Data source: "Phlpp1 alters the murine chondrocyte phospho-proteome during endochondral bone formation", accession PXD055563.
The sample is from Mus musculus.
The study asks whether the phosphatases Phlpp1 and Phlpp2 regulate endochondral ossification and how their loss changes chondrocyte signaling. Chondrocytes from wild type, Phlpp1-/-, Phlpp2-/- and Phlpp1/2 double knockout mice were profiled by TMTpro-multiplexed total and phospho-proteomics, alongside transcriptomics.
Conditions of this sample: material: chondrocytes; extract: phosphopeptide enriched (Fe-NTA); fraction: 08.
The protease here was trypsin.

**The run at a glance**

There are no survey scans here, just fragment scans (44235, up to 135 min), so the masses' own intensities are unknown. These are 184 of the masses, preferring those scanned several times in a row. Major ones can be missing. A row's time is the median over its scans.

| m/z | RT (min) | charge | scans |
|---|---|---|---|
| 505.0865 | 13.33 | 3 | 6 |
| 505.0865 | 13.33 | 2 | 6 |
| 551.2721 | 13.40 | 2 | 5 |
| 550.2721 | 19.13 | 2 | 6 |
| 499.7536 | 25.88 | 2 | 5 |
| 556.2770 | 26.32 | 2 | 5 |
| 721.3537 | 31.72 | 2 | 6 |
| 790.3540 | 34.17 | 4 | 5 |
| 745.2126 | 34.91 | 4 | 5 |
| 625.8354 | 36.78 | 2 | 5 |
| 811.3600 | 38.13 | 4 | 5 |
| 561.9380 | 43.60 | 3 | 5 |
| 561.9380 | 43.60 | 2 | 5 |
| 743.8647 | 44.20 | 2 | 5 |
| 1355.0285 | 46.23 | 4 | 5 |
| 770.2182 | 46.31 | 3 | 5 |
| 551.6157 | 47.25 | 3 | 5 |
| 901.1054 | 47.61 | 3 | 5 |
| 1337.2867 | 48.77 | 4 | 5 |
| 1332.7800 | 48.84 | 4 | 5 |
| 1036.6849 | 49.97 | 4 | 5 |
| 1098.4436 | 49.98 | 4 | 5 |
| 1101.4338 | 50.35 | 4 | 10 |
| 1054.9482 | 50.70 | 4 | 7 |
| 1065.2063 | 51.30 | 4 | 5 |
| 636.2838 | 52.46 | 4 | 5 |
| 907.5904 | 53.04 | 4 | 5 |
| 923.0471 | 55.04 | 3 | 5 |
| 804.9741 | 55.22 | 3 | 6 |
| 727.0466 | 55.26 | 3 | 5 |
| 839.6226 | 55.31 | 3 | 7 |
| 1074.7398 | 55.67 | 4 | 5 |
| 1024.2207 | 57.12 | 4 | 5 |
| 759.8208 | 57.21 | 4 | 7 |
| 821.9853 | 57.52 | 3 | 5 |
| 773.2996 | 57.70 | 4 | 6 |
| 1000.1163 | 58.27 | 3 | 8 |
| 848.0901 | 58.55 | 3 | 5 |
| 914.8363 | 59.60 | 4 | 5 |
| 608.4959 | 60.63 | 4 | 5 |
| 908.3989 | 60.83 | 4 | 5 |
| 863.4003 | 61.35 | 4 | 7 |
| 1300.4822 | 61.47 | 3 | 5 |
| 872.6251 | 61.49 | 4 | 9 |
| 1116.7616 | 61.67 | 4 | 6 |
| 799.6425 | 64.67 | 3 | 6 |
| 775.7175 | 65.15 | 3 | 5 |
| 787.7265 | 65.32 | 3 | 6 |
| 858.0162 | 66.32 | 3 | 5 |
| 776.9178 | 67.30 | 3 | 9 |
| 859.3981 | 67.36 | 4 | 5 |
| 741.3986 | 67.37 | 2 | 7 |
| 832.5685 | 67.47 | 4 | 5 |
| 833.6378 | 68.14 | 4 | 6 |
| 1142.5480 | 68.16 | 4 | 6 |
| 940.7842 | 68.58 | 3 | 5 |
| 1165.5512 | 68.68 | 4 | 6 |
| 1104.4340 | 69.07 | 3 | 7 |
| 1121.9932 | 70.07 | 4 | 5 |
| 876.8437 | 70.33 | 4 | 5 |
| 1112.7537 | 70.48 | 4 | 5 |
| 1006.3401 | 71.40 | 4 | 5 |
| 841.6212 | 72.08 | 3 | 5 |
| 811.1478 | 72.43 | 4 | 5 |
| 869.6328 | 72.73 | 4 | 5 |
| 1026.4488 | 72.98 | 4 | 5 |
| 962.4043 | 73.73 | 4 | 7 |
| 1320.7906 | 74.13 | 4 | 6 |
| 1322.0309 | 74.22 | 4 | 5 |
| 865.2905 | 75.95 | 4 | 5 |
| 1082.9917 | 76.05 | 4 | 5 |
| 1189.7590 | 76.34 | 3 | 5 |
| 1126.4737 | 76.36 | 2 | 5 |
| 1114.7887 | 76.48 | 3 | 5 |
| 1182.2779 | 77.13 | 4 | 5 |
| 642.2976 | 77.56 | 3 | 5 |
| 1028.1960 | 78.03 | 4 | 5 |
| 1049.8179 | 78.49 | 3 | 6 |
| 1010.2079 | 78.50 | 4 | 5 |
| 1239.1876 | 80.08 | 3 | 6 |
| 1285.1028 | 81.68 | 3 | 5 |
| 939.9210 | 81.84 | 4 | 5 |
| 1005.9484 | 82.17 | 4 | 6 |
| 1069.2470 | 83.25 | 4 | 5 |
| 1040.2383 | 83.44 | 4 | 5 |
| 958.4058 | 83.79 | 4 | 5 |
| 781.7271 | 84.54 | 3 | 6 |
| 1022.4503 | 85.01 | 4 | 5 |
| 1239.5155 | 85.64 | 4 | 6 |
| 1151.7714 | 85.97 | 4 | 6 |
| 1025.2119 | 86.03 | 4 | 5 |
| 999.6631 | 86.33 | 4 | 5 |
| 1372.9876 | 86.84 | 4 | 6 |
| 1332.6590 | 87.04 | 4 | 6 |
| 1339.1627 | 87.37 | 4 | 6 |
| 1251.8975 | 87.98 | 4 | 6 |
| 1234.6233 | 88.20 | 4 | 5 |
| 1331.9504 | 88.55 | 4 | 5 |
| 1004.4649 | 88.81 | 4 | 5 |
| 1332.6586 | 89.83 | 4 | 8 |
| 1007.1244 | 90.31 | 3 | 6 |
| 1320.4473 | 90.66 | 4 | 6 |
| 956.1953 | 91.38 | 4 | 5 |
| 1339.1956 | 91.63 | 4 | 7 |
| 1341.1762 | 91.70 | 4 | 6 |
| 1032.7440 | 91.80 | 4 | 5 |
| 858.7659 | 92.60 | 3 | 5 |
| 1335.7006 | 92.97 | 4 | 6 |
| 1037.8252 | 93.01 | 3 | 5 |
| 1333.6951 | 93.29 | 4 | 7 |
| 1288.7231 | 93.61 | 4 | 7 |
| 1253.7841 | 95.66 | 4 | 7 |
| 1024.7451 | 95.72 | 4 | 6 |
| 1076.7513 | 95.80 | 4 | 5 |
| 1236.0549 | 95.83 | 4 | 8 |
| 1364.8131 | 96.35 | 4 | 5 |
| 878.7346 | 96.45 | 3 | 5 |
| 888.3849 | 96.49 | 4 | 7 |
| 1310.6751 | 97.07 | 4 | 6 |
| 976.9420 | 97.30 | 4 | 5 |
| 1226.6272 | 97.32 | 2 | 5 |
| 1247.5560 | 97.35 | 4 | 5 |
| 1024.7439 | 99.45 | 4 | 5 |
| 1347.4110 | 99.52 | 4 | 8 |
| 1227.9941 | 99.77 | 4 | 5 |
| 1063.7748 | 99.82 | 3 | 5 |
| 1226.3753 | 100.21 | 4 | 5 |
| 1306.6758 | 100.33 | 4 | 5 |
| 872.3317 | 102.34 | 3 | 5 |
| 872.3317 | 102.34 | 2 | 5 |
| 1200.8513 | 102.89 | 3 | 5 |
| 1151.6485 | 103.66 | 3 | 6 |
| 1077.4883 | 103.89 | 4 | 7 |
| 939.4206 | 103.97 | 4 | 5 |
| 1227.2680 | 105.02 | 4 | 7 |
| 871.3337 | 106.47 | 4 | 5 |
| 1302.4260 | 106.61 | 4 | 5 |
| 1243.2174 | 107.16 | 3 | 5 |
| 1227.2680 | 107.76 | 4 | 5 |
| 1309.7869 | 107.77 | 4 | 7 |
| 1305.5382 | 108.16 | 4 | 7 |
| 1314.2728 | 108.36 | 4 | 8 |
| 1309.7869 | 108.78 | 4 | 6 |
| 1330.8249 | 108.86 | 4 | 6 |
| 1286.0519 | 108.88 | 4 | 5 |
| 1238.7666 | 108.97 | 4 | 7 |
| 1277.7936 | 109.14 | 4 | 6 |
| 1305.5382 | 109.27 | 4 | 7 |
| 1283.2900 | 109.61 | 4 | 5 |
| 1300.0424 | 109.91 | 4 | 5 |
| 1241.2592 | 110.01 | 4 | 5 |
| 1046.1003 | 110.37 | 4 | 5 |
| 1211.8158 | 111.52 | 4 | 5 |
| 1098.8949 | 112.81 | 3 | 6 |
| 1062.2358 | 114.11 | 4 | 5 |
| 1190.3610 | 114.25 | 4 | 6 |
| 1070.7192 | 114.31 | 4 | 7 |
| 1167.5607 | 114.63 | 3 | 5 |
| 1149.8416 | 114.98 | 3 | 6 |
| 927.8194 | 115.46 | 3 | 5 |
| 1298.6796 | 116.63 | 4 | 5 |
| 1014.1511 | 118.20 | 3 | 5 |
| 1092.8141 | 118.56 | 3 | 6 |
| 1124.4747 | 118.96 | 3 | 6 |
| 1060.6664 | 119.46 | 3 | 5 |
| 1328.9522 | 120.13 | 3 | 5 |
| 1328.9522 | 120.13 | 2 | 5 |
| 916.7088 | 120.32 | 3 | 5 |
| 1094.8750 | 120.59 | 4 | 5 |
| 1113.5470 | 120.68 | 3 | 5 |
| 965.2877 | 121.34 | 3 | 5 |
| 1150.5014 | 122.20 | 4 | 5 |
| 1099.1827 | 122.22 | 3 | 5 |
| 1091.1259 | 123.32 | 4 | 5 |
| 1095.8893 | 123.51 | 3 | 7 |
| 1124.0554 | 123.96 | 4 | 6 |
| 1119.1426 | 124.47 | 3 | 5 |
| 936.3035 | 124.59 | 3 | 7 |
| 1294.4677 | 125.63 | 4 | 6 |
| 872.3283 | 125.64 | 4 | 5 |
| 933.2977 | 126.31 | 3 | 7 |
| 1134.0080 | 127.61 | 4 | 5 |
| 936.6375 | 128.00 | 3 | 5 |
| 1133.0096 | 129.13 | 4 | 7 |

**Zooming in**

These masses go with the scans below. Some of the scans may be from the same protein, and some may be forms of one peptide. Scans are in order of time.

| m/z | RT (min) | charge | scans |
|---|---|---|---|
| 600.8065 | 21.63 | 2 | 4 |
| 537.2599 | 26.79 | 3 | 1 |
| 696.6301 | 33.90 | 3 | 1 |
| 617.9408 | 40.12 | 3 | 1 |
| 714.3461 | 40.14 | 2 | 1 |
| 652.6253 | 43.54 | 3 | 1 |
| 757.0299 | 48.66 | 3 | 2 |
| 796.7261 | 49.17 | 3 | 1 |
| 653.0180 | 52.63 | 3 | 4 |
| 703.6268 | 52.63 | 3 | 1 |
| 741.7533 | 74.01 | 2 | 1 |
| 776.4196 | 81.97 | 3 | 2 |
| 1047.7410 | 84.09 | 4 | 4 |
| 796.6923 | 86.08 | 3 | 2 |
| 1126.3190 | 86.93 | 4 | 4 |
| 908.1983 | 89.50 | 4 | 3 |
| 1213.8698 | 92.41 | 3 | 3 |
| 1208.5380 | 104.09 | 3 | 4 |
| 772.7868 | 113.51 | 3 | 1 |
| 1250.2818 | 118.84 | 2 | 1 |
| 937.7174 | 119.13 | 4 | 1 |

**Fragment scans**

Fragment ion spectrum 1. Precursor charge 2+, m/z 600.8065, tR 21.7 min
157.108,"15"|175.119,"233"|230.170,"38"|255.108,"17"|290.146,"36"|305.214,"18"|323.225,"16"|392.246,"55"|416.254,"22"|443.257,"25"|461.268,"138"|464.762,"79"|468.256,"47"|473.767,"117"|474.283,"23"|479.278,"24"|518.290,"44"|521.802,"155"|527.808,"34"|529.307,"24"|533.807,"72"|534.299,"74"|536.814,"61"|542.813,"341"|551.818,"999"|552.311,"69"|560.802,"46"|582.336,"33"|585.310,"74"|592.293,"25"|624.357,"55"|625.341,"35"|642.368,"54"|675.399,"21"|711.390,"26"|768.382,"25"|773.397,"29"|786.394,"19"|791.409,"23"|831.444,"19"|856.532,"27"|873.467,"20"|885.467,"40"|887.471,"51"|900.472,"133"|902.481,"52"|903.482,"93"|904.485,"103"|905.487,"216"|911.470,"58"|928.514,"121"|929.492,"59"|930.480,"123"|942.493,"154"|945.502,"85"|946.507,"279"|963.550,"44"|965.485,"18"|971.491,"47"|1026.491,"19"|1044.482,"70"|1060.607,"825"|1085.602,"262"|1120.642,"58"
Peptide matches:
#1 [TMTpro]-SS[Phospho]PVRDR, 95%
Peak identities: 157.108 is y1-H2O+ | 175.119 is y1+ | 290.146 is y2+ | 305.214 is whole tag | 392.246 is b1+ | 461.268 is b2-H3PO4+ | 464.762 is b6-H3PO4++ | 468.256 is internal PVRD | 551.818 is precursor-H3PO4++ | 592.293 is precursor-NH3++ | 624.357 is y5-H2O+ | 625.341 is y5-NH3+ | 642.368 is y5+ | 711.390 is y6-H3PO4+ | 911.470 is b5+ | 928.514 is b6-H3PO4+ | 1026.491 is b6+

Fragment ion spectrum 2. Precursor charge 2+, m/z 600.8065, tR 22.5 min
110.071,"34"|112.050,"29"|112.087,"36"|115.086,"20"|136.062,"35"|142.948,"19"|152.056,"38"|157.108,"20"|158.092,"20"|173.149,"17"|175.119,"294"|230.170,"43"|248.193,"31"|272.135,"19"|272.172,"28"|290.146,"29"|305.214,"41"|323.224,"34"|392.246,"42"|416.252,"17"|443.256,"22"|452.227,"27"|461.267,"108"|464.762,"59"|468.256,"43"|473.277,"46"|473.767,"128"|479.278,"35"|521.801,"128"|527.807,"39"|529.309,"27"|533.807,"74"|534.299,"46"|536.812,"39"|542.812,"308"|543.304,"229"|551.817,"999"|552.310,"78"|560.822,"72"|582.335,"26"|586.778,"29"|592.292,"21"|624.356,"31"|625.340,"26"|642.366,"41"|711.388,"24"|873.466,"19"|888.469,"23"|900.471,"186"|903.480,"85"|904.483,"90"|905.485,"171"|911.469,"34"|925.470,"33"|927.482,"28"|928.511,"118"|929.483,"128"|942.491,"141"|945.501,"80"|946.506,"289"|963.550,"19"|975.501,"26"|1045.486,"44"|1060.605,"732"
The same precursor as scan 1. Recurring here: that scan's b1+, b5+, y1+, y2+ and y5+.
Peptide matches:
#1 [TMTpro]-SS[Phospho]PVRDR, 95%
Peak identities: 112.087 is imm(R-NH3) | 157.108 is y1-H2O+ | 158.092 is y1-NH3+ | 175.119 is y1+ | 272.135 is y2-H2O+ | 290.146 is y2+ | 305.214 is whole tag | 392.246 is b1+ | 461.267 is b2-H3PO4+ | 464.762 is b6-H3PO4++ | 468.256 is internal PVRD | 551.817 is precursor-H3PO4++ | 592.292 is precursor-NH3++ | 624.356 is y5-H2O+ | 625.340 is y5-NH3+ | 642.366 is y5+ | 711.388 is y6-H3PO4+ | 911.469 is b5+ | 928.511 is b6-H3PO4+

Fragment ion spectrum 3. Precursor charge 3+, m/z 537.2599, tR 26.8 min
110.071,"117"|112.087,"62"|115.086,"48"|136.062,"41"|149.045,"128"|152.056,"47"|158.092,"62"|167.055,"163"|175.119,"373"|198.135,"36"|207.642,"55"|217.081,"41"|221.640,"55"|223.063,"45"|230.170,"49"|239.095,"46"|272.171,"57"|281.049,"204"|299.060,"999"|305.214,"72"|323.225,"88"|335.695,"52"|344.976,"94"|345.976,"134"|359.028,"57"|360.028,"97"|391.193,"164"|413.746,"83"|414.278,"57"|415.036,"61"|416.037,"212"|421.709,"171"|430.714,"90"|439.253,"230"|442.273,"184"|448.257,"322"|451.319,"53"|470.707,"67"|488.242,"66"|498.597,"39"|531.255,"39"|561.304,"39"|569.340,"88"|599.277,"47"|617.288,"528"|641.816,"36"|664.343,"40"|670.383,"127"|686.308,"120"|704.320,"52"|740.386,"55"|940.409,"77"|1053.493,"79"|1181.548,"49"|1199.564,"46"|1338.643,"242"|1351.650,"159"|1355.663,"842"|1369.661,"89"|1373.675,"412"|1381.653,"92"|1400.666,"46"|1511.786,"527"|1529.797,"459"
Peptide matches:
#1 [TMTpro]-HLDRS[Phospho]PESER, 99%
Peak identities: 110.071 is imm(H) | 112.087 is imm(R-NH3) | 158.092 is y1-NH3+ | 175.119 is y1+ | 221.640 is b1++ | 305.214 is whole tag | 335.695 is b3++ | 391.193 is y3+ | 413.746 is b4++ | 414.278 is a1+ | 421.709 is y7-H3PO4++ | 442.273 is b1+ | 448.257 is b5-H3PO4++ | 488.242 is b5-H2O++ | 531.255 is precursor-H2O+++ | 561.304 is b7-H3PO4++ | 599.277 is y5-H2O+ | 617.288 is y5+ | 670.383 is b3+ | 686.308 is y6-H3PO4+

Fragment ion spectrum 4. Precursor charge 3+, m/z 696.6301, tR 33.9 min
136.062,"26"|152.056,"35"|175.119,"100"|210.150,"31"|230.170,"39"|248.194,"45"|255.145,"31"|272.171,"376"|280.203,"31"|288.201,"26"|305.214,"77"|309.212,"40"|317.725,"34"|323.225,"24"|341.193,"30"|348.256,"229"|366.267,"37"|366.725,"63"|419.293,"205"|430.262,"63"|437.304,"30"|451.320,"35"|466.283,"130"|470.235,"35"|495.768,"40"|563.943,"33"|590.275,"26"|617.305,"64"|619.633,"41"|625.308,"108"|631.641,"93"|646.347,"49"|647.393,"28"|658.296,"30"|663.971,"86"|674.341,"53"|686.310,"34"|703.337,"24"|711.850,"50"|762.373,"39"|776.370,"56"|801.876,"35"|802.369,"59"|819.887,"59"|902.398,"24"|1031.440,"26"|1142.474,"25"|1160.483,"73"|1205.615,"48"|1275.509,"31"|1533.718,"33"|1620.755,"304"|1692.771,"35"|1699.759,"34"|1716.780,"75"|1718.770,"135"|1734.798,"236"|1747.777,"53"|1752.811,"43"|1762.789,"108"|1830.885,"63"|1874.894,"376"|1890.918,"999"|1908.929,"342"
Peptide matches:
#1 [TMTpro]-RRDEEFS[Phospho]SEES[Phospho]PR, 95%
Peak identities: 175.119 is y1+ | 255.145 is y2-NH3+ | 272.171 is y2+ | 305.214 is whole tag | 309.212 is b2++ | 341.193 is y3-H3PO4+ | 366.725 is b3++ | 470.235 is y4-H3PO4+ | 495.768 is b5++ | 663.971 is precursor-H3PO4+++ | 686.310 is y6-H3PO4+ | 711.850 is b9-H3PO4++ | 776.370 is b10-H3PO4++

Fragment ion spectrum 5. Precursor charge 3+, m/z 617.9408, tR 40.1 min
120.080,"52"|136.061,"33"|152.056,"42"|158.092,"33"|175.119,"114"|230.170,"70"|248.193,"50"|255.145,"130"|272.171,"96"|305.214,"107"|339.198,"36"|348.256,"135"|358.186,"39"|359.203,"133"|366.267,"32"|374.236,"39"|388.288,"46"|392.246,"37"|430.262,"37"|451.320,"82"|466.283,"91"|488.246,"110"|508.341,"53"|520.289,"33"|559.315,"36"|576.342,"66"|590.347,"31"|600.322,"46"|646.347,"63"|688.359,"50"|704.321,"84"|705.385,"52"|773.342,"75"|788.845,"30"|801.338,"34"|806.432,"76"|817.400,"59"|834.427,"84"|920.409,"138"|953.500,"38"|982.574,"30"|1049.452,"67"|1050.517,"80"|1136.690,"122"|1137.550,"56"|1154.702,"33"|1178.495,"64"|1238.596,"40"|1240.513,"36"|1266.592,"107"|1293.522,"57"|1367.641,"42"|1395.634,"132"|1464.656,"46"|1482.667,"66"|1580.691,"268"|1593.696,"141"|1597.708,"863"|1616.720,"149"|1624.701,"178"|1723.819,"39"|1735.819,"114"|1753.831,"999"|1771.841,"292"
Peptide matches:
#1 [TMTpro]-RDEEFS[Phospho]SEESPR, 98%
Peak identities: 120.080 is imm(F) | 158.092 is y1-NH3+ | 175.119 is y1+ | 255.145 is y2-NH3+ | 272.171 is y2+ | 305.214 is whole tag | 359.203 is y3+ | 488.246 is y4+ | 559.315 is b2-NH3+ | 576.342 is b2+ | 688.359 is b3-NH3+ | 704.321 is y6+ | 705.385 is b3+ | 773.342 is y7-H3PO4+ | 806.432 is a4+ | 817.400 is b4-NH3+ | 834.427 is b4+ | 920.409 is y8-H3PO4+ | 1049.452 is y9-H3PO4+ | 1050.517 is b6-H3PO4+ | 1137.550 is b7-H3PO4+ | 1178.495 is y10-H3PO4+ | 1266.592 is b8-H3PO4+ | 1293.522 is y11-H3PO4+ | 1395.634 is b9-H3PO4+ | 1482.667 is b10-H3PO4+

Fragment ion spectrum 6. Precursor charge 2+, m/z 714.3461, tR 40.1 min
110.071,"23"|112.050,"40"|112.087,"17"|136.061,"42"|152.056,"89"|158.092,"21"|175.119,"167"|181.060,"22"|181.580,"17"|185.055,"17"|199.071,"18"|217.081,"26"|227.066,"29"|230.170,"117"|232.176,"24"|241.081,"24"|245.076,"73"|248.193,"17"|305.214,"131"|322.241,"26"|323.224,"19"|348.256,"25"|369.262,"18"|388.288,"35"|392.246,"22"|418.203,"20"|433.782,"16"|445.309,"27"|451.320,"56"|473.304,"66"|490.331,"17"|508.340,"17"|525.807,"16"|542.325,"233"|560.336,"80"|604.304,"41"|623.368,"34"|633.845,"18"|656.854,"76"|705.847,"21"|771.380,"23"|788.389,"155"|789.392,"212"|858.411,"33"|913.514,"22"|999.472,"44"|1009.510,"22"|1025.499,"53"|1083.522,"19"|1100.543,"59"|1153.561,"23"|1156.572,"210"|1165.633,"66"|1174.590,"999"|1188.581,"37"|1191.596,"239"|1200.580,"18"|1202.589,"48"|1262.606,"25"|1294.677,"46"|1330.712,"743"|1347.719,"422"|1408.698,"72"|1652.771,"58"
Peptide matches:
#1 [TMTpro]-PAS[Phospho]PSSVQDR, 75%
Peak identities: 112.087 is imm(R-NH3) | 158.092 is y1-NH3+ | 175.119 is y1+ | 305.214 is whole tag | 418.203 is y3+ | 445.309 is a2+ | 473.304 is b2+ | 542.325 is b3-H3PO4+ | 604.304 is y5+ | 788.389 is y7+

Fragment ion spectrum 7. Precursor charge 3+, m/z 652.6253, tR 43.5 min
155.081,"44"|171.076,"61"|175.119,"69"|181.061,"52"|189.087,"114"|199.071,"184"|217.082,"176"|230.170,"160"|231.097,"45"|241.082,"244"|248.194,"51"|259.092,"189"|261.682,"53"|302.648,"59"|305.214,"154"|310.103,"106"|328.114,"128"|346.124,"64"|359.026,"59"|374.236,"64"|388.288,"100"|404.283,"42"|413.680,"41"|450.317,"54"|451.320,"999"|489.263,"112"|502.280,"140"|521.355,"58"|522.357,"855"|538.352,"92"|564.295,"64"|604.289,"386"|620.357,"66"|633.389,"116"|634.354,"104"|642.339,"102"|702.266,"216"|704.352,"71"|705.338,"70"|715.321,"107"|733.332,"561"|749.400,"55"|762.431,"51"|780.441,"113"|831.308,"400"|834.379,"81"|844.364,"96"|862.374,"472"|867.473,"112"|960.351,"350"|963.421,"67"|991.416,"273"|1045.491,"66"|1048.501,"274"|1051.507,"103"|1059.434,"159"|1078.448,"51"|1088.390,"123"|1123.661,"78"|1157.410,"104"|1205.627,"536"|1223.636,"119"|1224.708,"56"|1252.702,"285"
Peptide matches:
#1 [TMTpro]-S[Phospho]DDEEESEEAK[TMTpro], 99%
Peak identities: 189.087 is internal ES-CO | 199.071 is internal ES-H2O | 217.082 is internal ES | 231.097 is internal EE-CO | 241.082 is internal EE-H2O | 259.092 is internal EE | 261.682 is y2++ | 305.214 is whole tag | 328.114 is internal EES-H2O | 346.124 is internal EES | 451.320 is y1+ | 489.263 is b2-H3PO4+ | 522.357 is y2+ | 604.289 is b3-H3PO4+ | 633.389 is y3-H2O+ | 702.266 is b3+ | 733.332 is b4-H3PO4+ | 762.431 is y4-H2O+ | 780.441 is y4+ | 831.308 is b4+ | 862.374 is b5-H3PO4+ | 867.473 is y5+ | 960.351 is b5+ | 991.416 is b6-H3PO4+ | 1078.448 is b7-H3PO4+

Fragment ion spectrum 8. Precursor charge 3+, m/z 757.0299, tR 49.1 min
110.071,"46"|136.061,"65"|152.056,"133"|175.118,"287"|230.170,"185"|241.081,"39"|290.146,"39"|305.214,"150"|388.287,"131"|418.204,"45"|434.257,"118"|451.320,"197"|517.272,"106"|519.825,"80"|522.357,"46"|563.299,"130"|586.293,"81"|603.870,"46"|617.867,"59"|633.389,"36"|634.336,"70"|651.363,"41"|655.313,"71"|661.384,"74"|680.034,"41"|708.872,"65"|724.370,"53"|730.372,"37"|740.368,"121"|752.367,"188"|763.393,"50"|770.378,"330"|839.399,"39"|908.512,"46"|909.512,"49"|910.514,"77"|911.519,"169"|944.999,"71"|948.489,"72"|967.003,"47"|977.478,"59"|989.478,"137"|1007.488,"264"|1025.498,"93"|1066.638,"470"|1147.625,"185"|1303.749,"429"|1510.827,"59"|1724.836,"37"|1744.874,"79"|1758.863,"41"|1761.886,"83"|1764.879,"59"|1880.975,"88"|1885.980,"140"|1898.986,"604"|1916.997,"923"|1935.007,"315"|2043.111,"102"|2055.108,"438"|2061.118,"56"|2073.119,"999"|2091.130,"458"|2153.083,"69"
Peptide matches:
#1 [TMTpro]-EEAK[TMTpro]PAS[Phospho]PSS[Phospho]VQDR, 80%
#2 [TMTpro]-EEAK[TMTpro]PAS[Phospho]PS[Phospho]SVQDR, 15%
Peak identities, taking the likeliest candidate: 175.118 is y1+ | 290.146 is y2+ | 305.214 is whole tag | 418.204 is y3+ | 434.257 is b1+ | 517.272 is y4+ | 563.299 is b2+ | 586.293 is y5-H3PO4+ | 617.867 is b6++ | 633.389 is internal EAK[TMTpro] | 634.336 is b3+ | 724.370 is precursor-H3PO4+++ | 770.378 is y7-H3PO4+ | 1066.638 is b4+ | 1303.749 is b7-H3PO4+

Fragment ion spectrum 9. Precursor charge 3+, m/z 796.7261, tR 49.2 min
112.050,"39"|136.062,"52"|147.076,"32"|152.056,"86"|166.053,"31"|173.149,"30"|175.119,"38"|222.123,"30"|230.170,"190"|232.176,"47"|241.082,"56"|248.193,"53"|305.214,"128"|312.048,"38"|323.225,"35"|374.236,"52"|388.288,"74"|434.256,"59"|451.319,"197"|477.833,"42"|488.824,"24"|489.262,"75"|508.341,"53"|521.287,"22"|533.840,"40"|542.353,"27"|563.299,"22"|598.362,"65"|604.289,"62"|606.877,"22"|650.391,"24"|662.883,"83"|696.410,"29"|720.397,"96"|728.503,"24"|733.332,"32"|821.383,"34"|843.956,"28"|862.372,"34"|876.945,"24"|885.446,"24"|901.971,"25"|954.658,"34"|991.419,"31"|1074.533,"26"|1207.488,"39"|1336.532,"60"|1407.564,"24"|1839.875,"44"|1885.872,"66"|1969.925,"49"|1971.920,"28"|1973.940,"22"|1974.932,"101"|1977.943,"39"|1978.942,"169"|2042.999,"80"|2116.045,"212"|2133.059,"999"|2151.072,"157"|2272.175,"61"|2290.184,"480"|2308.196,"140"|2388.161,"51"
Against scan 7, this peptide measures about 432.30 Da heavier. Recurring here: scan 7's y1+. Shifted by that mass, divided by the ion's charge: that scan's y2+ to 954.658 (y3+ here), y2++ to 477.833 (y3++ here).
Peptide matches:
#1 [TMTpro]-S[Phospho]DDEEESEEAK[TMTpro]K[TMTpro], 99%
Peak identities: 305.214 is whole tag | 451.319 is y1+ | 477.833 is y3++ | 489.262 is b2-H3PO4+ | 533.840 is y4-NH3++ | 542.353 is y4++ | 598.362 is y5-NH3++ | 604.289 is b3-H3PO4+ | 606.877 is y5++ | 650.391 is y6++ | 733.332 is b4-H3PO4+ | 843.956 is y9++ | 862.372 is b5-H3PO4+ | 954.658 is y3+ | 991.419 is b6-H3PO4+ | 1207.488 is b8-H3PO4+ | 1336.532 is b9-H3PO4+ | 1407.564 is b10-H3PO4+ | 1839.875 is b11-H3PO4+ | 2388.161 is precursor+

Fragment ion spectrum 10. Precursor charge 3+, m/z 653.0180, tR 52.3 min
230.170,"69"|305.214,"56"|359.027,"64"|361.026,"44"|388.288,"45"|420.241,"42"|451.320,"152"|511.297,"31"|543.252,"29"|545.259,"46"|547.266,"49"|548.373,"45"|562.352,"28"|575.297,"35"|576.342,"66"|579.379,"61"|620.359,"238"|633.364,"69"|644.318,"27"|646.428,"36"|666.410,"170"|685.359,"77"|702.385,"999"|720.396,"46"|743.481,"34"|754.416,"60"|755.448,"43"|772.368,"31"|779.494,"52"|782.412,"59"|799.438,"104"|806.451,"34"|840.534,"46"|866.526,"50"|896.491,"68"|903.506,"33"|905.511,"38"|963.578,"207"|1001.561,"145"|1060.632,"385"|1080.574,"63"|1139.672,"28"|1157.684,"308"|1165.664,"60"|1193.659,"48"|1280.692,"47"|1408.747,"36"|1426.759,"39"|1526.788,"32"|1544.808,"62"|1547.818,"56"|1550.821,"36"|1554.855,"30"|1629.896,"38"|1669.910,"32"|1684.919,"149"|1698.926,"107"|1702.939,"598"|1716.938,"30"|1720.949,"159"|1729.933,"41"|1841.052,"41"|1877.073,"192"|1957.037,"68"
Peptide matches:
#1 [TMTpro]-DRGS[Phospho]PPPSLSQK[TMTpro], 99%
Peak identities: 305.214 is whole tag | 420.241 is b1+ | 451.320 is y1+ | 562.352 is y2-NH3+ | 576.342 is b2+ | 579.379 is y2+ | 620.359 is precursor-H3PO4+++ | 633.364 is b3+ | 666.410 is y3+ | 702.385 is b4-H3PO4+ | 779.494 is y4+ | 799.438 is b5-H3PO4+ | 866.526 is y5+ | 896.491 is b6-H3PO4+ | 963.578 is y6+ | 1060.632 is y7+ | 1080.574 is b8-H3PO4+ | 1139.672 is y8-H2O+ | 1157.684 is y8+ | 1193.659 is b9-H3PO4+ | 1280.692 is b10-H3PO4+ | 1408.747 is b11-H3PO4+ | 1957.037 is precursor+

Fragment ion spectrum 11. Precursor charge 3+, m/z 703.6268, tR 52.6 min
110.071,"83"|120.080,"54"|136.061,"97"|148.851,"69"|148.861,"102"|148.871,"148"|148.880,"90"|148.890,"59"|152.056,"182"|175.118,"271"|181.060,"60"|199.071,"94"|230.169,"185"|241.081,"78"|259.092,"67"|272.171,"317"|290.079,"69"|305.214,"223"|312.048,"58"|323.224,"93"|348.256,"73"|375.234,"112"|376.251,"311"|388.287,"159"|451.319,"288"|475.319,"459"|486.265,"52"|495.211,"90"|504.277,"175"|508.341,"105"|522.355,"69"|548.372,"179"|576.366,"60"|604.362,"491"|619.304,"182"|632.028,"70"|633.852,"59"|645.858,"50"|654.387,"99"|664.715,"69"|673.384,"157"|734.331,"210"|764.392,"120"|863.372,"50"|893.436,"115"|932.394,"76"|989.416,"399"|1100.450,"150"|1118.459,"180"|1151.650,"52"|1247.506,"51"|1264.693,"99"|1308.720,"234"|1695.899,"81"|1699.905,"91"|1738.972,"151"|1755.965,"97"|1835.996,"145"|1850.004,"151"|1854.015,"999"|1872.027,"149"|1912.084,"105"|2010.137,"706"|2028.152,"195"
Peptide matches:
#1 [TMTpro]-AVEC[Carbamidomethyl]EEGS[Phospho]EDDESLR, 99%
Peak identities: 175.118 is y1+ | 305.214 is whole tag | 348.256 is a1+ | 375.234 is y3+ | 376.251 is b1+ | 475.319 is b2+ | 486.265 is y4-H2O+ | 495.211 is y9-H3PO4++ | 504.277 is y4+ | 576.366 is a3+ | 604.362 is b3+ | 619.304 is y5+ | 734.331 is y6+ | 764.392 is b4+ | 863.372 is y7+ | 893.436 is b5+ | 932.394 is y8-H3PO4+ | 989.416 is y9-H3PO4+ | 1118.459 is y10-H3PO4+ | 1247.506 is y11-H3PO4+

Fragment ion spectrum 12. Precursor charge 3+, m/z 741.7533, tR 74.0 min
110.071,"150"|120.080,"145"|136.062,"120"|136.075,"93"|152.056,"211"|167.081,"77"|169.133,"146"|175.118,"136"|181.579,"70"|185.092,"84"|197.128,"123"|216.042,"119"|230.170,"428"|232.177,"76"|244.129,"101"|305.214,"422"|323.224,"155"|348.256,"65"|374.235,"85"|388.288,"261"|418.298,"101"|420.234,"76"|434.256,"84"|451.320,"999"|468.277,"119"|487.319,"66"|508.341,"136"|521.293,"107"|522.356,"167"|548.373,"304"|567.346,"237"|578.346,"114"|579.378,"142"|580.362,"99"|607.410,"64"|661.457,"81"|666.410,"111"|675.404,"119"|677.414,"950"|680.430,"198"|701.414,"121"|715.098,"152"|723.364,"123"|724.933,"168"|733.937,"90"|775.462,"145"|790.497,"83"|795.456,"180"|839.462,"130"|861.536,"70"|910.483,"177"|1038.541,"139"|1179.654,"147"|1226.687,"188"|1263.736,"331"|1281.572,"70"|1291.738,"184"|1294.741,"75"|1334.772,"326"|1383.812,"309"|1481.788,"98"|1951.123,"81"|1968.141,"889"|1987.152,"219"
Peptide matches:
#1 [TMTpro]-S[Phospho]LK[TMTpro]ESEALPEK[TMTpro], 90%
#2 [TMTpro]-SLK[TMTpro]ES[Phospho]EALPEK[TMTpro], 10%
Peak identities, taking the likeliest candidate: 305.214 is whole tag | 451.320 is y1+ | 487.319 is b2-H3PO4+ | 580.362 is y2+ | 677.414 is y3+ | 724.933 is b8-H3PO4++ | 790.497 is y4+ | 861.536 is y5+

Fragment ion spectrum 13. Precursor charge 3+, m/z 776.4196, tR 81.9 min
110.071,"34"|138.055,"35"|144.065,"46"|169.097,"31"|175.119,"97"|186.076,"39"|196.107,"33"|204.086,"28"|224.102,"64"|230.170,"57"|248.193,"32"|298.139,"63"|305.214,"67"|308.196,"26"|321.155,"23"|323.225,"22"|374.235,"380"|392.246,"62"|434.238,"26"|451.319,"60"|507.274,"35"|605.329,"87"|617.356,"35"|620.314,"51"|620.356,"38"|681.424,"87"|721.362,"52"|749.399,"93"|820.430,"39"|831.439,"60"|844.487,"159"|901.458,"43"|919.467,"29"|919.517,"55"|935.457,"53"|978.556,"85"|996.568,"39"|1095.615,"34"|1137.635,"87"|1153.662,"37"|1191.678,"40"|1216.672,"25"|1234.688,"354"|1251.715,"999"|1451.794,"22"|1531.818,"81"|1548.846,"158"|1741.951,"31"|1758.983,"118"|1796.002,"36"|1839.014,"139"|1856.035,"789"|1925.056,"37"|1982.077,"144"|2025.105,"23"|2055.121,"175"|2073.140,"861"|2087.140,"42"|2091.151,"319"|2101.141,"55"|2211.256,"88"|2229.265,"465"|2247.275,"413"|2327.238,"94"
Peptide matches:
#1 [TMTpro]-S[Phospho]PPLPAEPPGRPLSATLSR, 90%
Peak identities: 169.097 is internal PA | 175.119 is y1+ | 298.139 is internal PAE | 305.214 is whole tag | 308.196 is internal PPL | 605.329 is internal PPLPAE | 617.356 is y12-H2O++ | 681.424 is b4-H3PO4+ | 844.487 is y8+ | 919.517 is y18-H2O++ | 978.556 is b7-H3PO4+ | 1137.635 is y11-NH3+ | 1234.688 is y12-NH3+ | 1251.715 is y12+ | 1451.794 is y14+ | 1531.818 is y15-NH3+ | 1548.846 is y15+ | 1741.951 is y17-NH3+ | 1758.983 is y17+ | 1839.014 is y18-NH3+ | 1856.035 is y18+ | 2327.238 is precursor+

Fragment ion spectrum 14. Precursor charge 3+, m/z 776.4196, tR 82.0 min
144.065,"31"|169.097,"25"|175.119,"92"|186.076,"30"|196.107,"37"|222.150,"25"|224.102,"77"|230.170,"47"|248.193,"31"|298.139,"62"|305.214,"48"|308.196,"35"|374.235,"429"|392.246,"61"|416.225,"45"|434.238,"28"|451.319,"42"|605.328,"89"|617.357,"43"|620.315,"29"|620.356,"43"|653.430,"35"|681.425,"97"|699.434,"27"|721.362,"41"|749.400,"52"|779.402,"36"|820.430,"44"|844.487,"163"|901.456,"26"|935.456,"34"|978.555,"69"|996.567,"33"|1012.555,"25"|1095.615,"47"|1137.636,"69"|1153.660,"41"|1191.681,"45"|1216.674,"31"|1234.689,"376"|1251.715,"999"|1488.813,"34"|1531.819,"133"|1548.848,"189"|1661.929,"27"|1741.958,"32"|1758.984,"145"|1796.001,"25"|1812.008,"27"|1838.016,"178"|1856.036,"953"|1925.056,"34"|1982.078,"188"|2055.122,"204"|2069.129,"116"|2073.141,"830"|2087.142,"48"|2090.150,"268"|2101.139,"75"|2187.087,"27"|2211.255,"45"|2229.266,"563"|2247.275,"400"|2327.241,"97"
Same precursor as scan 13 and at about the same time. Recurring here: that scan's y1+, y8+, y12+, y15+, y17+ and y18+.
Peptide matches:
#1 [TMTpro]-S[Phospho]PPLPAEPPGRPLSATLSR, 90%
Peak identities: 169.097 is internal PA | 175.119 is y1+ | 298.139 is internal PAE | 305.214 is whole tag | 308.196 is internal PPL | 605.328 is internal PPLPAE | 617.357 is y12-H2O++ | 681.425 is b4-H3PO4+ | 779.402 is b4+ | 844.487 is y8+ | 978.555 is b7-H3PO4+ | 1137.636 is y11-NH3+ | 1234.689 is y12-NH3+ | 1251.715 is y12+ | 1531.819 is y15-NH3+ | 1548.848 is y15+ | 1661.929 is y16+ | 1741.958 is y17-NH3+ | 1758.984 is y17+ | 1838.016 is y18-H2O+ | 1856.036 is y18+ | 2327.241 is precursor+

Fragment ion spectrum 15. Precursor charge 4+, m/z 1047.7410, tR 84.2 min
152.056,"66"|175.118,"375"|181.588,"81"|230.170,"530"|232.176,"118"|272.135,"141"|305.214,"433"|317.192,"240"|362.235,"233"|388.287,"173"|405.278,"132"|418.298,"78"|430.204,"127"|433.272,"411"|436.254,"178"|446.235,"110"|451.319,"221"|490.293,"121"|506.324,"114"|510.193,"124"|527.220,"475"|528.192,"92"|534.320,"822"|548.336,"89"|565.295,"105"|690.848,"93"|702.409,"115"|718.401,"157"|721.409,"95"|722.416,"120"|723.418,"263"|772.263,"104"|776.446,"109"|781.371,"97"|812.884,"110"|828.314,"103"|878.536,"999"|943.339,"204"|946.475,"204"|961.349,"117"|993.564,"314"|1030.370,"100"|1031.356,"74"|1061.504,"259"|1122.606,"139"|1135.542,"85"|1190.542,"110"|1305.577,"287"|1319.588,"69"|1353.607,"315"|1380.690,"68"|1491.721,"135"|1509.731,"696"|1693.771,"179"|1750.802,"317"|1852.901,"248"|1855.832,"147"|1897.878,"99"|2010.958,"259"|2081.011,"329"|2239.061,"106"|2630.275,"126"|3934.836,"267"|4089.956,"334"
Peptide matches: unassigned

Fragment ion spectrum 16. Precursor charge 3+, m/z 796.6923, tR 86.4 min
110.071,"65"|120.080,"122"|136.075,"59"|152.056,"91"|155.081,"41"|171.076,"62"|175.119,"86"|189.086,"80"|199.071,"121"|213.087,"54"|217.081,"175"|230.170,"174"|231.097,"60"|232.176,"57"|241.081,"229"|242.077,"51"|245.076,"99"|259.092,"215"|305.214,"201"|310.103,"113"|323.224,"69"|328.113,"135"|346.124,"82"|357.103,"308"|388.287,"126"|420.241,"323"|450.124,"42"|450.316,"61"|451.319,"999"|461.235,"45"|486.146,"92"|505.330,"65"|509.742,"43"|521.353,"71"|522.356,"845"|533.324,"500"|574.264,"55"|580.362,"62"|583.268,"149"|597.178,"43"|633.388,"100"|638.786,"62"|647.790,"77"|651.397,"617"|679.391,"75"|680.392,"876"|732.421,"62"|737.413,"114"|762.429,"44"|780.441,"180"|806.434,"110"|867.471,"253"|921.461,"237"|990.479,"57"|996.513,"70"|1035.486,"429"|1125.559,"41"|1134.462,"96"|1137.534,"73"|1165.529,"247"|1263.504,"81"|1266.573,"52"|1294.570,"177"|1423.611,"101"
Compared with scan 7, the neutral mass is about 432.20 Da heavier. The peaks in common include that scan's y1+, y2+, y4+ and y5+. Shifted by that mass: scan 7's b3+ to 1134.462 (b7+ here), b4+ to 1263.504 (b8+ here).
Peptide matches:
#1 [TMTpro]-DLFGS[Phospho]DDEEESEEAK[TMTpro], 99%
Peak identities: 120.080 is imm(F) | 189.086 is internal ES-CO | 199.071 is internal ES-H2O | 217.081 is internal ES | 231.097 is internal EE-CO | 241.081 is internal EE-H2O | 245.076 is internal DE | 259.092 is internal EE | 305.214 is whole tag | 328.113 is internal EES-H2O | 346.124 is internal EES | 420.241 is b1+ | 451.319 is y1+ | 505.330 is a2+ | 522.356 is y2+ | 533.324 is b2+ | 633.388 is y3-H2O+ | 651.397 is y3+ | 680.392 is b3+ | 737.413 is b4+ | 762.429 is y4-H2O+ | 780.441 is y4+ | 806.434 is b5-H3PO4+ | 867.471 is y5+ | 921.461 is b6-H3PO4+ | 996.513 is y6+ | 1125.559 is y7+ | 1134.462 is b7+ | 1165.529 is b8-H3PO4+ | 1263.504 is b8+ | 1294.570 is b9-H3PO4+ | 1423.611 is b10-H3PO4+

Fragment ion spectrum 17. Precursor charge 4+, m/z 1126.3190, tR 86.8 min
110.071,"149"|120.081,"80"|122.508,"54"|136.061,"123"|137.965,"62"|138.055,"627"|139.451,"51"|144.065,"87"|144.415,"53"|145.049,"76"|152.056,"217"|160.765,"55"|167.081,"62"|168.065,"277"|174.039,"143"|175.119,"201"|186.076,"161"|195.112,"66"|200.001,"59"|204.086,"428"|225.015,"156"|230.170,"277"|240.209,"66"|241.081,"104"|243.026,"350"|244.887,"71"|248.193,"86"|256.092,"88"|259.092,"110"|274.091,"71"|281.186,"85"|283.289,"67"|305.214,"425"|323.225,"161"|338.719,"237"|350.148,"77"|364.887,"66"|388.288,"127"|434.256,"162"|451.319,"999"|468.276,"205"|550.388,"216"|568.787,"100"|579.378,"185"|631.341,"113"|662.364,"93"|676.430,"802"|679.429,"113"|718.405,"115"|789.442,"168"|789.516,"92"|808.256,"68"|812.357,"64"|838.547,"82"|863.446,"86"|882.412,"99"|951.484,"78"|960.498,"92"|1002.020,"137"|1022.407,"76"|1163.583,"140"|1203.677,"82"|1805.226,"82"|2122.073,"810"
Peptide matches: unassigned

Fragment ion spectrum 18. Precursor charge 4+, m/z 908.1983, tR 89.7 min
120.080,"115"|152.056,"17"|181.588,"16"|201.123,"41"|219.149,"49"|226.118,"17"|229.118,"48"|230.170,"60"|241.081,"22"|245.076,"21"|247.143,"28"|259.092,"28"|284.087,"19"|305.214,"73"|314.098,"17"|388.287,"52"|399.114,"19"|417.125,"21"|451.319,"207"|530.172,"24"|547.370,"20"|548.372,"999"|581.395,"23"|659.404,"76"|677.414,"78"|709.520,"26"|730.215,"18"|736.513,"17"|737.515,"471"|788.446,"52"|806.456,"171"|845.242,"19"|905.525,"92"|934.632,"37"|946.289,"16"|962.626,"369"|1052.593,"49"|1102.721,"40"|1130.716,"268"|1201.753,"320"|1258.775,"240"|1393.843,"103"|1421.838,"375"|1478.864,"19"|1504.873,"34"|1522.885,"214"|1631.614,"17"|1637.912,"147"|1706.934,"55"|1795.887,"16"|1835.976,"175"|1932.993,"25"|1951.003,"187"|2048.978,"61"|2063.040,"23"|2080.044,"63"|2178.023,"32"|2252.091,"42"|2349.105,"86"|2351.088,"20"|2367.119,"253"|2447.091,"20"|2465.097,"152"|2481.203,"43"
Peptide matches:
#1 [TMTpro]-K[TMTpro]PQPAAGYTDS[Phospho]EDEGDDLFVEEPK[TMTpro], 99%
Peak identities: 120.080 is imm(F) | 201.123 is internal DL-CO | 219.149 is internal FV-CO | 226.118 is internal PQ | 229.118 is internal DL | 241.081 is internal EE-H2O | 245.076 is internal ED | 247.143 is internal FV | 259.092 is internal EE | 305.214 is whole tag | 417.125 is internal DEGD | 451.319 is y1+ | 548.372 is y2+ | 659.404 is y3-H2O+ | 677.414 is y3+ | 709.520 is a1+ | 737.515 is b1+ | 788.446 is y4-H2O+ | 806.456 is y4+ | 905.525 is y5+ | 934.632 is a3+ | 962.626 is b3+ | 1052.593 is y6+ | 1102.721 is a5+ | 1130.716 is b5+ | 1201.753 is b6+ | 1258.775 is b7+ | 1393.843 is a8+ | 1421.838 is b8+ | 1504.873 is b9-H2O+ | 1522.885 is b9+ | 1637.912 is b10+ | 1706.934 is b11-H3PO4+ | 1835.976 is b12-H3PO4+ | 1951.003 is b13-H3PO4+ | 2048.978 is b13+ | 2080.044 is b14-H3PO4+ | 2178.023 is b14+ | 2252.091 is b16-H3PO4+ | 2367.119 is b17-H3PO4+ | 2447.091 is b17-H2O+ | 2465.097 is b17+

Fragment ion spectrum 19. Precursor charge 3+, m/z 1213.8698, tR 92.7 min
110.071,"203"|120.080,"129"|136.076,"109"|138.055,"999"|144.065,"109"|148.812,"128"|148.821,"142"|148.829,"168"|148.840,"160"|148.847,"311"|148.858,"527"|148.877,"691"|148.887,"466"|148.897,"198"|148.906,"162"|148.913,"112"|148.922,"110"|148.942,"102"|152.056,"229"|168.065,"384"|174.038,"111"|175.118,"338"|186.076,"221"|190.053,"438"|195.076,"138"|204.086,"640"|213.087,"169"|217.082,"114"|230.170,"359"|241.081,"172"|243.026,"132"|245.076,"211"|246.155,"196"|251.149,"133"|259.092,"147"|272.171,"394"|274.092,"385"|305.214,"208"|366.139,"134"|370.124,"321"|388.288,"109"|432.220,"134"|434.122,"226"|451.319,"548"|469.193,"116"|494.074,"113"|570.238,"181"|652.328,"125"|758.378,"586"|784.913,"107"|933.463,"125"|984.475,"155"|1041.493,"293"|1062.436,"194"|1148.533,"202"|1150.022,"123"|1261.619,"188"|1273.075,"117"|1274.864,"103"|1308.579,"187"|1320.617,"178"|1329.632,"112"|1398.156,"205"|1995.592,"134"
Peptide matches:
#1 [Acetyl]-M[Oxidation]EDVTLHIVERPYSGFPDASS[Phospho]EGPEPTQGEAR, 40%
#2 [Acetyl]-M[Oxidation]EDVTLHIVERPYSGFPDAS[Phospho]SEGPEPTQGEAR, 30%
#3 [Acetyl]-M[Oxidation]EDVTLHIVERPYS[Phospho]GFPDASSEGPEPTQGEAR, 20%
Peak identities, taking the likeliest candidate: 110.071 is imm(H) | 120.080 is imm(F) | 136.076 is imm(Y) | 175.118 is y1+ | 190.053 is b1+ | 246.155 is y2+ | 370.124 is b3-CH4SO+ | 432.220 is y4+ | 434.122 is b3+ | 469.193 is b4-CH4SO+ | 570.238 is b5-CH4SO+ | 758.378 is y7+ | 933.463 is b8-CH4SO+ | 984.475 is y9+ | 1041.493 is y10+ | 1273.075 is y24-H3PO4++ | 1329.632 is y25-H3PO4++ | 1398.156 is y26-H3PO4++

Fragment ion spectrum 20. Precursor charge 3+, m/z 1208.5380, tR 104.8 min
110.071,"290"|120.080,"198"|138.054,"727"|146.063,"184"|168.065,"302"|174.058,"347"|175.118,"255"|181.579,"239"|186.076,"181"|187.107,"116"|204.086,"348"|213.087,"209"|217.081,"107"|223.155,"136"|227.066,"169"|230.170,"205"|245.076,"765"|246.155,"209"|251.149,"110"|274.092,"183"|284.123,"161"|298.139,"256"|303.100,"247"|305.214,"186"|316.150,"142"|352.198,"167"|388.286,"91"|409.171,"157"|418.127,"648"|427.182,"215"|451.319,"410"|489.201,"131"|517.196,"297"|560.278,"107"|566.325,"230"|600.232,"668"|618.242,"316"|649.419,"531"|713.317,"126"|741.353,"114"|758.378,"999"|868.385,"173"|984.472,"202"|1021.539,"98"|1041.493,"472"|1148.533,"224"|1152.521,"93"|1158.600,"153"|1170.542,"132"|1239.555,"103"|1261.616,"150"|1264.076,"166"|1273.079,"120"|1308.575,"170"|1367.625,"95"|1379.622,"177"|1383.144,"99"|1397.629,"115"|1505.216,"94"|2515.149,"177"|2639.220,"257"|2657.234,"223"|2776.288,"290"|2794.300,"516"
Peptide matches:
#1 [Acetyl]-MEDVTLHIVERPYSGFPDASS[Phospho]EGPEPTQGEAR, 80%
#2 [Acetyl]-MEDVTLHIVERPYSGFPDAS[Phospho]SEGPEPTQGEAR, 15%
Peak identities, taking the likeliest candidate: 110.071 is imm(H) | 120.080 is imm(F) | 146.063 is a1+ | 174.058 is b1+ | 175.118 is y1+ | 213.087 is internal PD | 217.081 is internal ED-CO | 223.155 is internal LH-CO | 227.066 is internal ED-H2O | 245.076 is internal ED | 246.155 is y2+ | 251.149 is internal LH | 284.123 is internal PDA | 298.139 is internal DVT-H2O | 303.100 is b2+ | 316.150 is internal DVT | 352.198 is internal TLH | 418.127 is b3+ | 489.201 is a4+ | 517.196 is b4+ | 560.278 is y5+ | 600.232 is b5-H2O+ | 618.242 is b5+ | 713.317 is b6-H2O+ | 741.353 is y7-NH3+ | 758.378 is y7+ | 868.385 is b7+ | 984.472 is y9+ | 1041.493 is y10+ | 1152.521 is y11-H2O+ | 1170.542 is y11+ | 1239.555 is y12-H3PO4+ | 1273.079 is y24-H3PO4++ | 1397.629 is y14-H3PO4+ | 1505.216 is y28-H3PO4++ | 2639.220 is b24-H3PO4+

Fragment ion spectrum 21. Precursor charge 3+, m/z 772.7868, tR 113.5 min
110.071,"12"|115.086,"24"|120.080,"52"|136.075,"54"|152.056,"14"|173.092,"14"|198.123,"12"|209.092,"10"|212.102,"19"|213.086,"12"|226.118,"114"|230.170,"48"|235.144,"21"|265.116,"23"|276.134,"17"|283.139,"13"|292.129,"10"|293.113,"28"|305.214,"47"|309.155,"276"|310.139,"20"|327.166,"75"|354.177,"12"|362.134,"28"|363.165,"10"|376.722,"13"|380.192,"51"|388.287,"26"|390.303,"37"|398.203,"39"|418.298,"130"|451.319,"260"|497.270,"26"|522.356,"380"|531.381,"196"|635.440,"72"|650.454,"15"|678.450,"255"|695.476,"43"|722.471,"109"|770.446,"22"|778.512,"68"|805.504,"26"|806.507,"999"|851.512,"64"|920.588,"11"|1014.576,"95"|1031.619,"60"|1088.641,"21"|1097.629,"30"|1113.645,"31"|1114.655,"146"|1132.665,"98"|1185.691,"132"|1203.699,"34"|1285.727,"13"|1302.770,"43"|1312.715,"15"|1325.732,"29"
Peptide matches:
#1 [TMTpro]-ILFQPQTAVYESLAK[TMTpro], 99%
Peak identities: 120.080 is imm(F) | 136.075 is imm(Y) | 173.092 is internal TA | 198.123 is internal QP-CO | 226.118 is internal QP | 265.116 is internal YE-CO | 276.134 is internal FQ | 293.113 is internal YE | 305.214 is whole tag | 309.155 is internal PQT-H2O | 327.166 is internal PQT | 354.177 is internal QPQ | 390.303 is a1+ | 398.203 is internal PQTA | 418.298 is b1+ | 451.319 is y1+ | 497.270 is internal PQTAV | 522.356 is y2+ | 531.381 is b2+ | 635.440 is y3+ | 650.454 is a3+ | 678.450 is b3+ | 722.471 is y4+ | 778.512 is a4+ | 806.507 is b4+ | 851.512 is y5+ | 1014.576 is y6+ | 1031.619 is b6+ | 1113.645 is y7+ | 1114.655 is b7-H2O+ | 1132.665 is b7+ | 1185.691 is b8-H2O+ | 1203.699 is b8+ | 1285.727 is y9+ | 1302.770 is b9+

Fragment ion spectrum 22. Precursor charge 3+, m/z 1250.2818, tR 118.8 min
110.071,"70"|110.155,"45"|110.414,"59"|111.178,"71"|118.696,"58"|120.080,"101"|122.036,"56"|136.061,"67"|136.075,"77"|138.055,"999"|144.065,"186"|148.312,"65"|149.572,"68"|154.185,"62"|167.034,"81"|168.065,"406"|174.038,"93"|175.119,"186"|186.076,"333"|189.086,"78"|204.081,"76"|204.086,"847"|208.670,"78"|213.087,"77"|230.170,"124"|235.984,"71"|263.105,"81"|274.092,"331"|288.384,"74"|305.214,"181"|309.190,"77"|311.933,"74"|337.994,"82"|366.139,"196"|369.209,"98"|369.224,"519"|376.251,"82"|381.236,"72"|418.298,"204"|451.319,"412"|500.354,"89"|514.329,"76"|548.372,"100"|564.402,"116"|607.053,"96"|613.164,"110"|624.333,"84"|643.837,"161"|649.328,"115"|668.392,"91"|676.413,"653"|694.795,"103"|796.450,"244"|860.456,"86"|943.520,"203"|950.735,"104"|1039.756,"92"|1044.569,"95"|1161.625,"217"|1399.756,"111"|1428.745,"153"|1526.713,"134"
Peptide matches:
#1 [TMTpro]-LSYGAFTNQIFASTSTDLPTS[Phospho]PTSEAPPLPPR selected as M+1, 80%
#2 [TMTpro]-LSYGAFTNQIFASTSTDLPT[Phospho]SPTSEAPPLPPR selected as M+1, 5%
Peak identities, taking the likeliest candidate: 120.080 is imm(F) | 136.075 is imm(Y) | 175.119 is y1+ | 305.214 is whole tag | 369.224 is y3+ | 418.298 is b1+ | 668.392 is b3+ | 676.413 is y6+ | 796.450 is b5+ | 943.520 is b6+ | 1044.569 is b7+ | 1161.625 is y11+ | 1399.756 is b10+ | 1428.745 is y14-H3PO4+ | 1526.713 is y14+

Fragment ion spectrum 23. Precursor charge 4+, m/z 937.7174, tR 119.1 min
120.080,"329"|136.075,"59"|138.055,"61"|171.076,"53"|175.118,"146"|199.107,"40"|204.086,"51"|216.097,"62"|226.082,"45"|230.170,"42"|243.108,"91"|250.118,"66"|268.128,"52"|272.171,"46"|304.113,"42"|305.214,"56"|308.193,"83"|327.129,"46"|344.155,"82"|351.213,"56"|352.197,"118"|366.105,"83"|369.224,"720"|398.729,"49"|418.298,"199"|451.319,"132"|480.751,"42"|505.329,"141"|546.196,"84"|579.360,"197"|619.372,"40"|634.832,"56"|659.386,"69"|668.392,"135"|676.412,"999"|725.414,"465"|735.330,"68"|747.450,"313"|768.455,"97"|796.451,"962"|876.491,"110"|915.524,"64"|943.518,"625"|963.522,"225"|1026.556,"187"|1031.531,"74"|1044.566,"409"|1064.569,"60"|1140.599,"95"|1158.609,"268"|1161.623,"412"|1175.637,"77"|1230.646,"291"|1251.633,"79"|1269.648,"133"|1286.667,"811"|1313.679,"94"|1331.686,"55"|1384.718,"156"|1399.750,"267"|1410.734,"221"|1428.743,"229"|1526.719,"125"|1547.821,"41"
Peptide matches:
#1 [TMTpro]-LSYGAFTNQIFASTSTDLPTS[Phospho]PTSEAPPLPPR, 98%
Peak identities: 120.080 is imm(F) | 136.075 is imm(Y) | 175.118 is y1+ | 199.107 is internal PT | 216.097 is internal TN | 243.108 is internal NQ | 272.171 is y2+ | 304.113 is internal STD | 305.214 is whole tag | 344.155 is internal TNQ | 351.213 is y3-H2O+ | 352.197 is y3-NH3+ | 366.105 is internal PTS[Phospho] | 369.224 is y3+ | 418.298 is b1+ | 505.329 is b2+ | 579.360 is y5+ | 659.386 is y6-NH3+ | 668.392 is b3+ | 676.412 is y6+ | 725.414 is b4+ | 747.450 is y7+ | 768.455 is a5+ | 796.451 is b5+ | 876.491 is y8+ | 915.524 is a6+ | 943.518 is b6+ | 963.522 is y9+ | 1026.556 is b7-H2O+ | 1044.566 is b7+ | 1064.569 is y10+ | 1140.599 is b8-H2O+ | 1158.609 is b8+ | 1161.623 is y11+ | 1230.646 is y12-H3PO4+ | 1269.648 is b9-NH3+ | 1286.667 is b9+ | 1331.686 is y13-H3PO4+ | 1399.750 is b10+ | 1428.743 is y14-H3PO4+ | 1526.719 is y14+

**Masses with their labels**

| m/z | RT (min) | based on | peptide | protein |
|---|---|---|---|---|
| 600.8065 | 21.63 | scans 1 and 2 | [TMTpro]-SS[Phospho]PVRDR | Rbm15 |
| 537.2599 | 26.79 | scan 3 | [TMTpro]-HLDRS[Phospho]PESER | Rbm15 |
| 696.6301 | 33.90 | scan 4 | [TMTpro]-RRDEEFS[Phospho]SEES[Phospho]PR | Ino80 |
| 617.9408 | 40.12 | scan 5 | [TMTpro]-RDEEFS[Phospho]SEESPR | Ino80 |
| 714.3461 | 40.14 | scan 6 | [TMTpro]-PAS[Phospho]PSSVQDR (uncertain) | Mia3, if the peptide is right |
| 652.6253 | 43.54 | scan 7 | [TMTpro]-S[Phospho]DDEEESEEAK[TMTpro] | Eef1b |
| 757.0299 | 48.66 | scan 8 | [TMTpro]-EEAK[TMTpro]PAS[Phospho]PSS[Phospho]VQDR (site uncertain) | Mia3 |
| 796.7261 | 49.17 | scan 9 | [TMTpro]-S[Phospho]DDEEESEEAK[TMTpro]K[TMTpro] | Eef1b |
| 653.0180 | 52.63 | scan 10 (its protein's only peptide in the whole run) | [TMTpro]-DRGS[Phospho]PPPSLSQK[TMTpro] | Pimreg (rests on one peptide) |
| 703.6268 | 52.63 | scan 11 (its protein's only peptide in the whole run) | [TMTpro]-AVEC[Carbamidomethyl]EEGS[Phospho]EDDESLR | Cpsf3 (rests on one peptide) |
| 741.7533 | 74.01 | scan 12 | [TMTpro]-S[Phospho]LK[TMTpro]ESEALPEK[TMTpro] (site uncertain) | Cavin1 |
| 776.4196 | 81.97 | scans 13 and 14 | [TMTpro]-S[Phospho]PPLPAEPPGRPLSATLSR | Mia3 |
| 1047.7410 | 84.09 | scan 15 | no label | - |
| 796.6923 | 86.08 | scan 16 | [TMTpro]-DLFGS[Phospho]DDEEESEEAK[TMTpro] | Eef1b |
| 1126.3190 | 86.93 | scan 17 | no label | - |
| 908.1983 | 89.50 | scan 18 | [TMTpro]-K[TMTpro]PQPAAGYTDS[Phospho]EDEGDDLFVEEPK[TMTpro] | Mia3 |
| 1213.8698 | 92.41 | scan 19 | [Acetyl]-M[Oxidation]EDVTLHIVERPYSGFPDASS[Phospho]EGPEPTQGEAR (site uncertain) | Cavin1 |
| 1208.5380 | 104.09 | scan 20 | [Acetyl]-MEDVTLHIVERPYSGFPDASS[Phospho]EGPEPTQGEAR (site uncertain) | Cavin1 |
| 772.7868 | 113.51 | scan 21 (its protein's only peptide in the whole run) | [TMTpro]-ILFQPQTAVYESLAK[TMTpro] | Sec24d (rests on one peptide) |
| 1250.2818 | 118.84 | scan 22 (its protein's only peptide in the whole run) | [TMTpro]-LSYGAFTNQIFASTSTDLPTS[Phospho]PTSEAPPLPPR selected as M+1 (site uncertain) | Asap1 (rests on one peptide) |
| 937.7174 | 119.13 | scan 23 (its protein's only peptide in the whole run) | [TMTpro]-LSYGAFTNQIFASTSTDLPTS[Phospho]PTSEAPPLPPR | Asap1 (rests on one peptide) |

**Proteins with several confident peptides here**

- Scans 1, 2 and 3: 2 peptides of RNA-binding protein 15 (Rbm15, Q0VBL3). These scans cover residues 651-660 and 700-706 of its 962 residues.
- Scans 4 and 5: 2 peptides of Chromatin-remodeling ATPase INO80 (Ino80, Q6ZPV2). These scans cover residues 232-244 of its 1559 residues.
- Scans 7, 9 and 16: 3 peptides of Elongation factor 1-beta (Eef1b, O70251). These scans cover residues 102-117 of its 225 residues.
- Scans 8, 13, 14 and 18: 3 peptides of Transport and Golgi organization protein 1 homolog (Mia3, Q8BI84). These scans cover residues 411-434, 1705-1723 and 1909-1922 of its 1930 residues. Scan 6 may belong here too.
- Scans 12, 19 and 20: 2 peptides of Caveolae-associated protein 1 (Cavin1, O54724). These scans cover residues 1-32 and 173-183 of its 392 residues.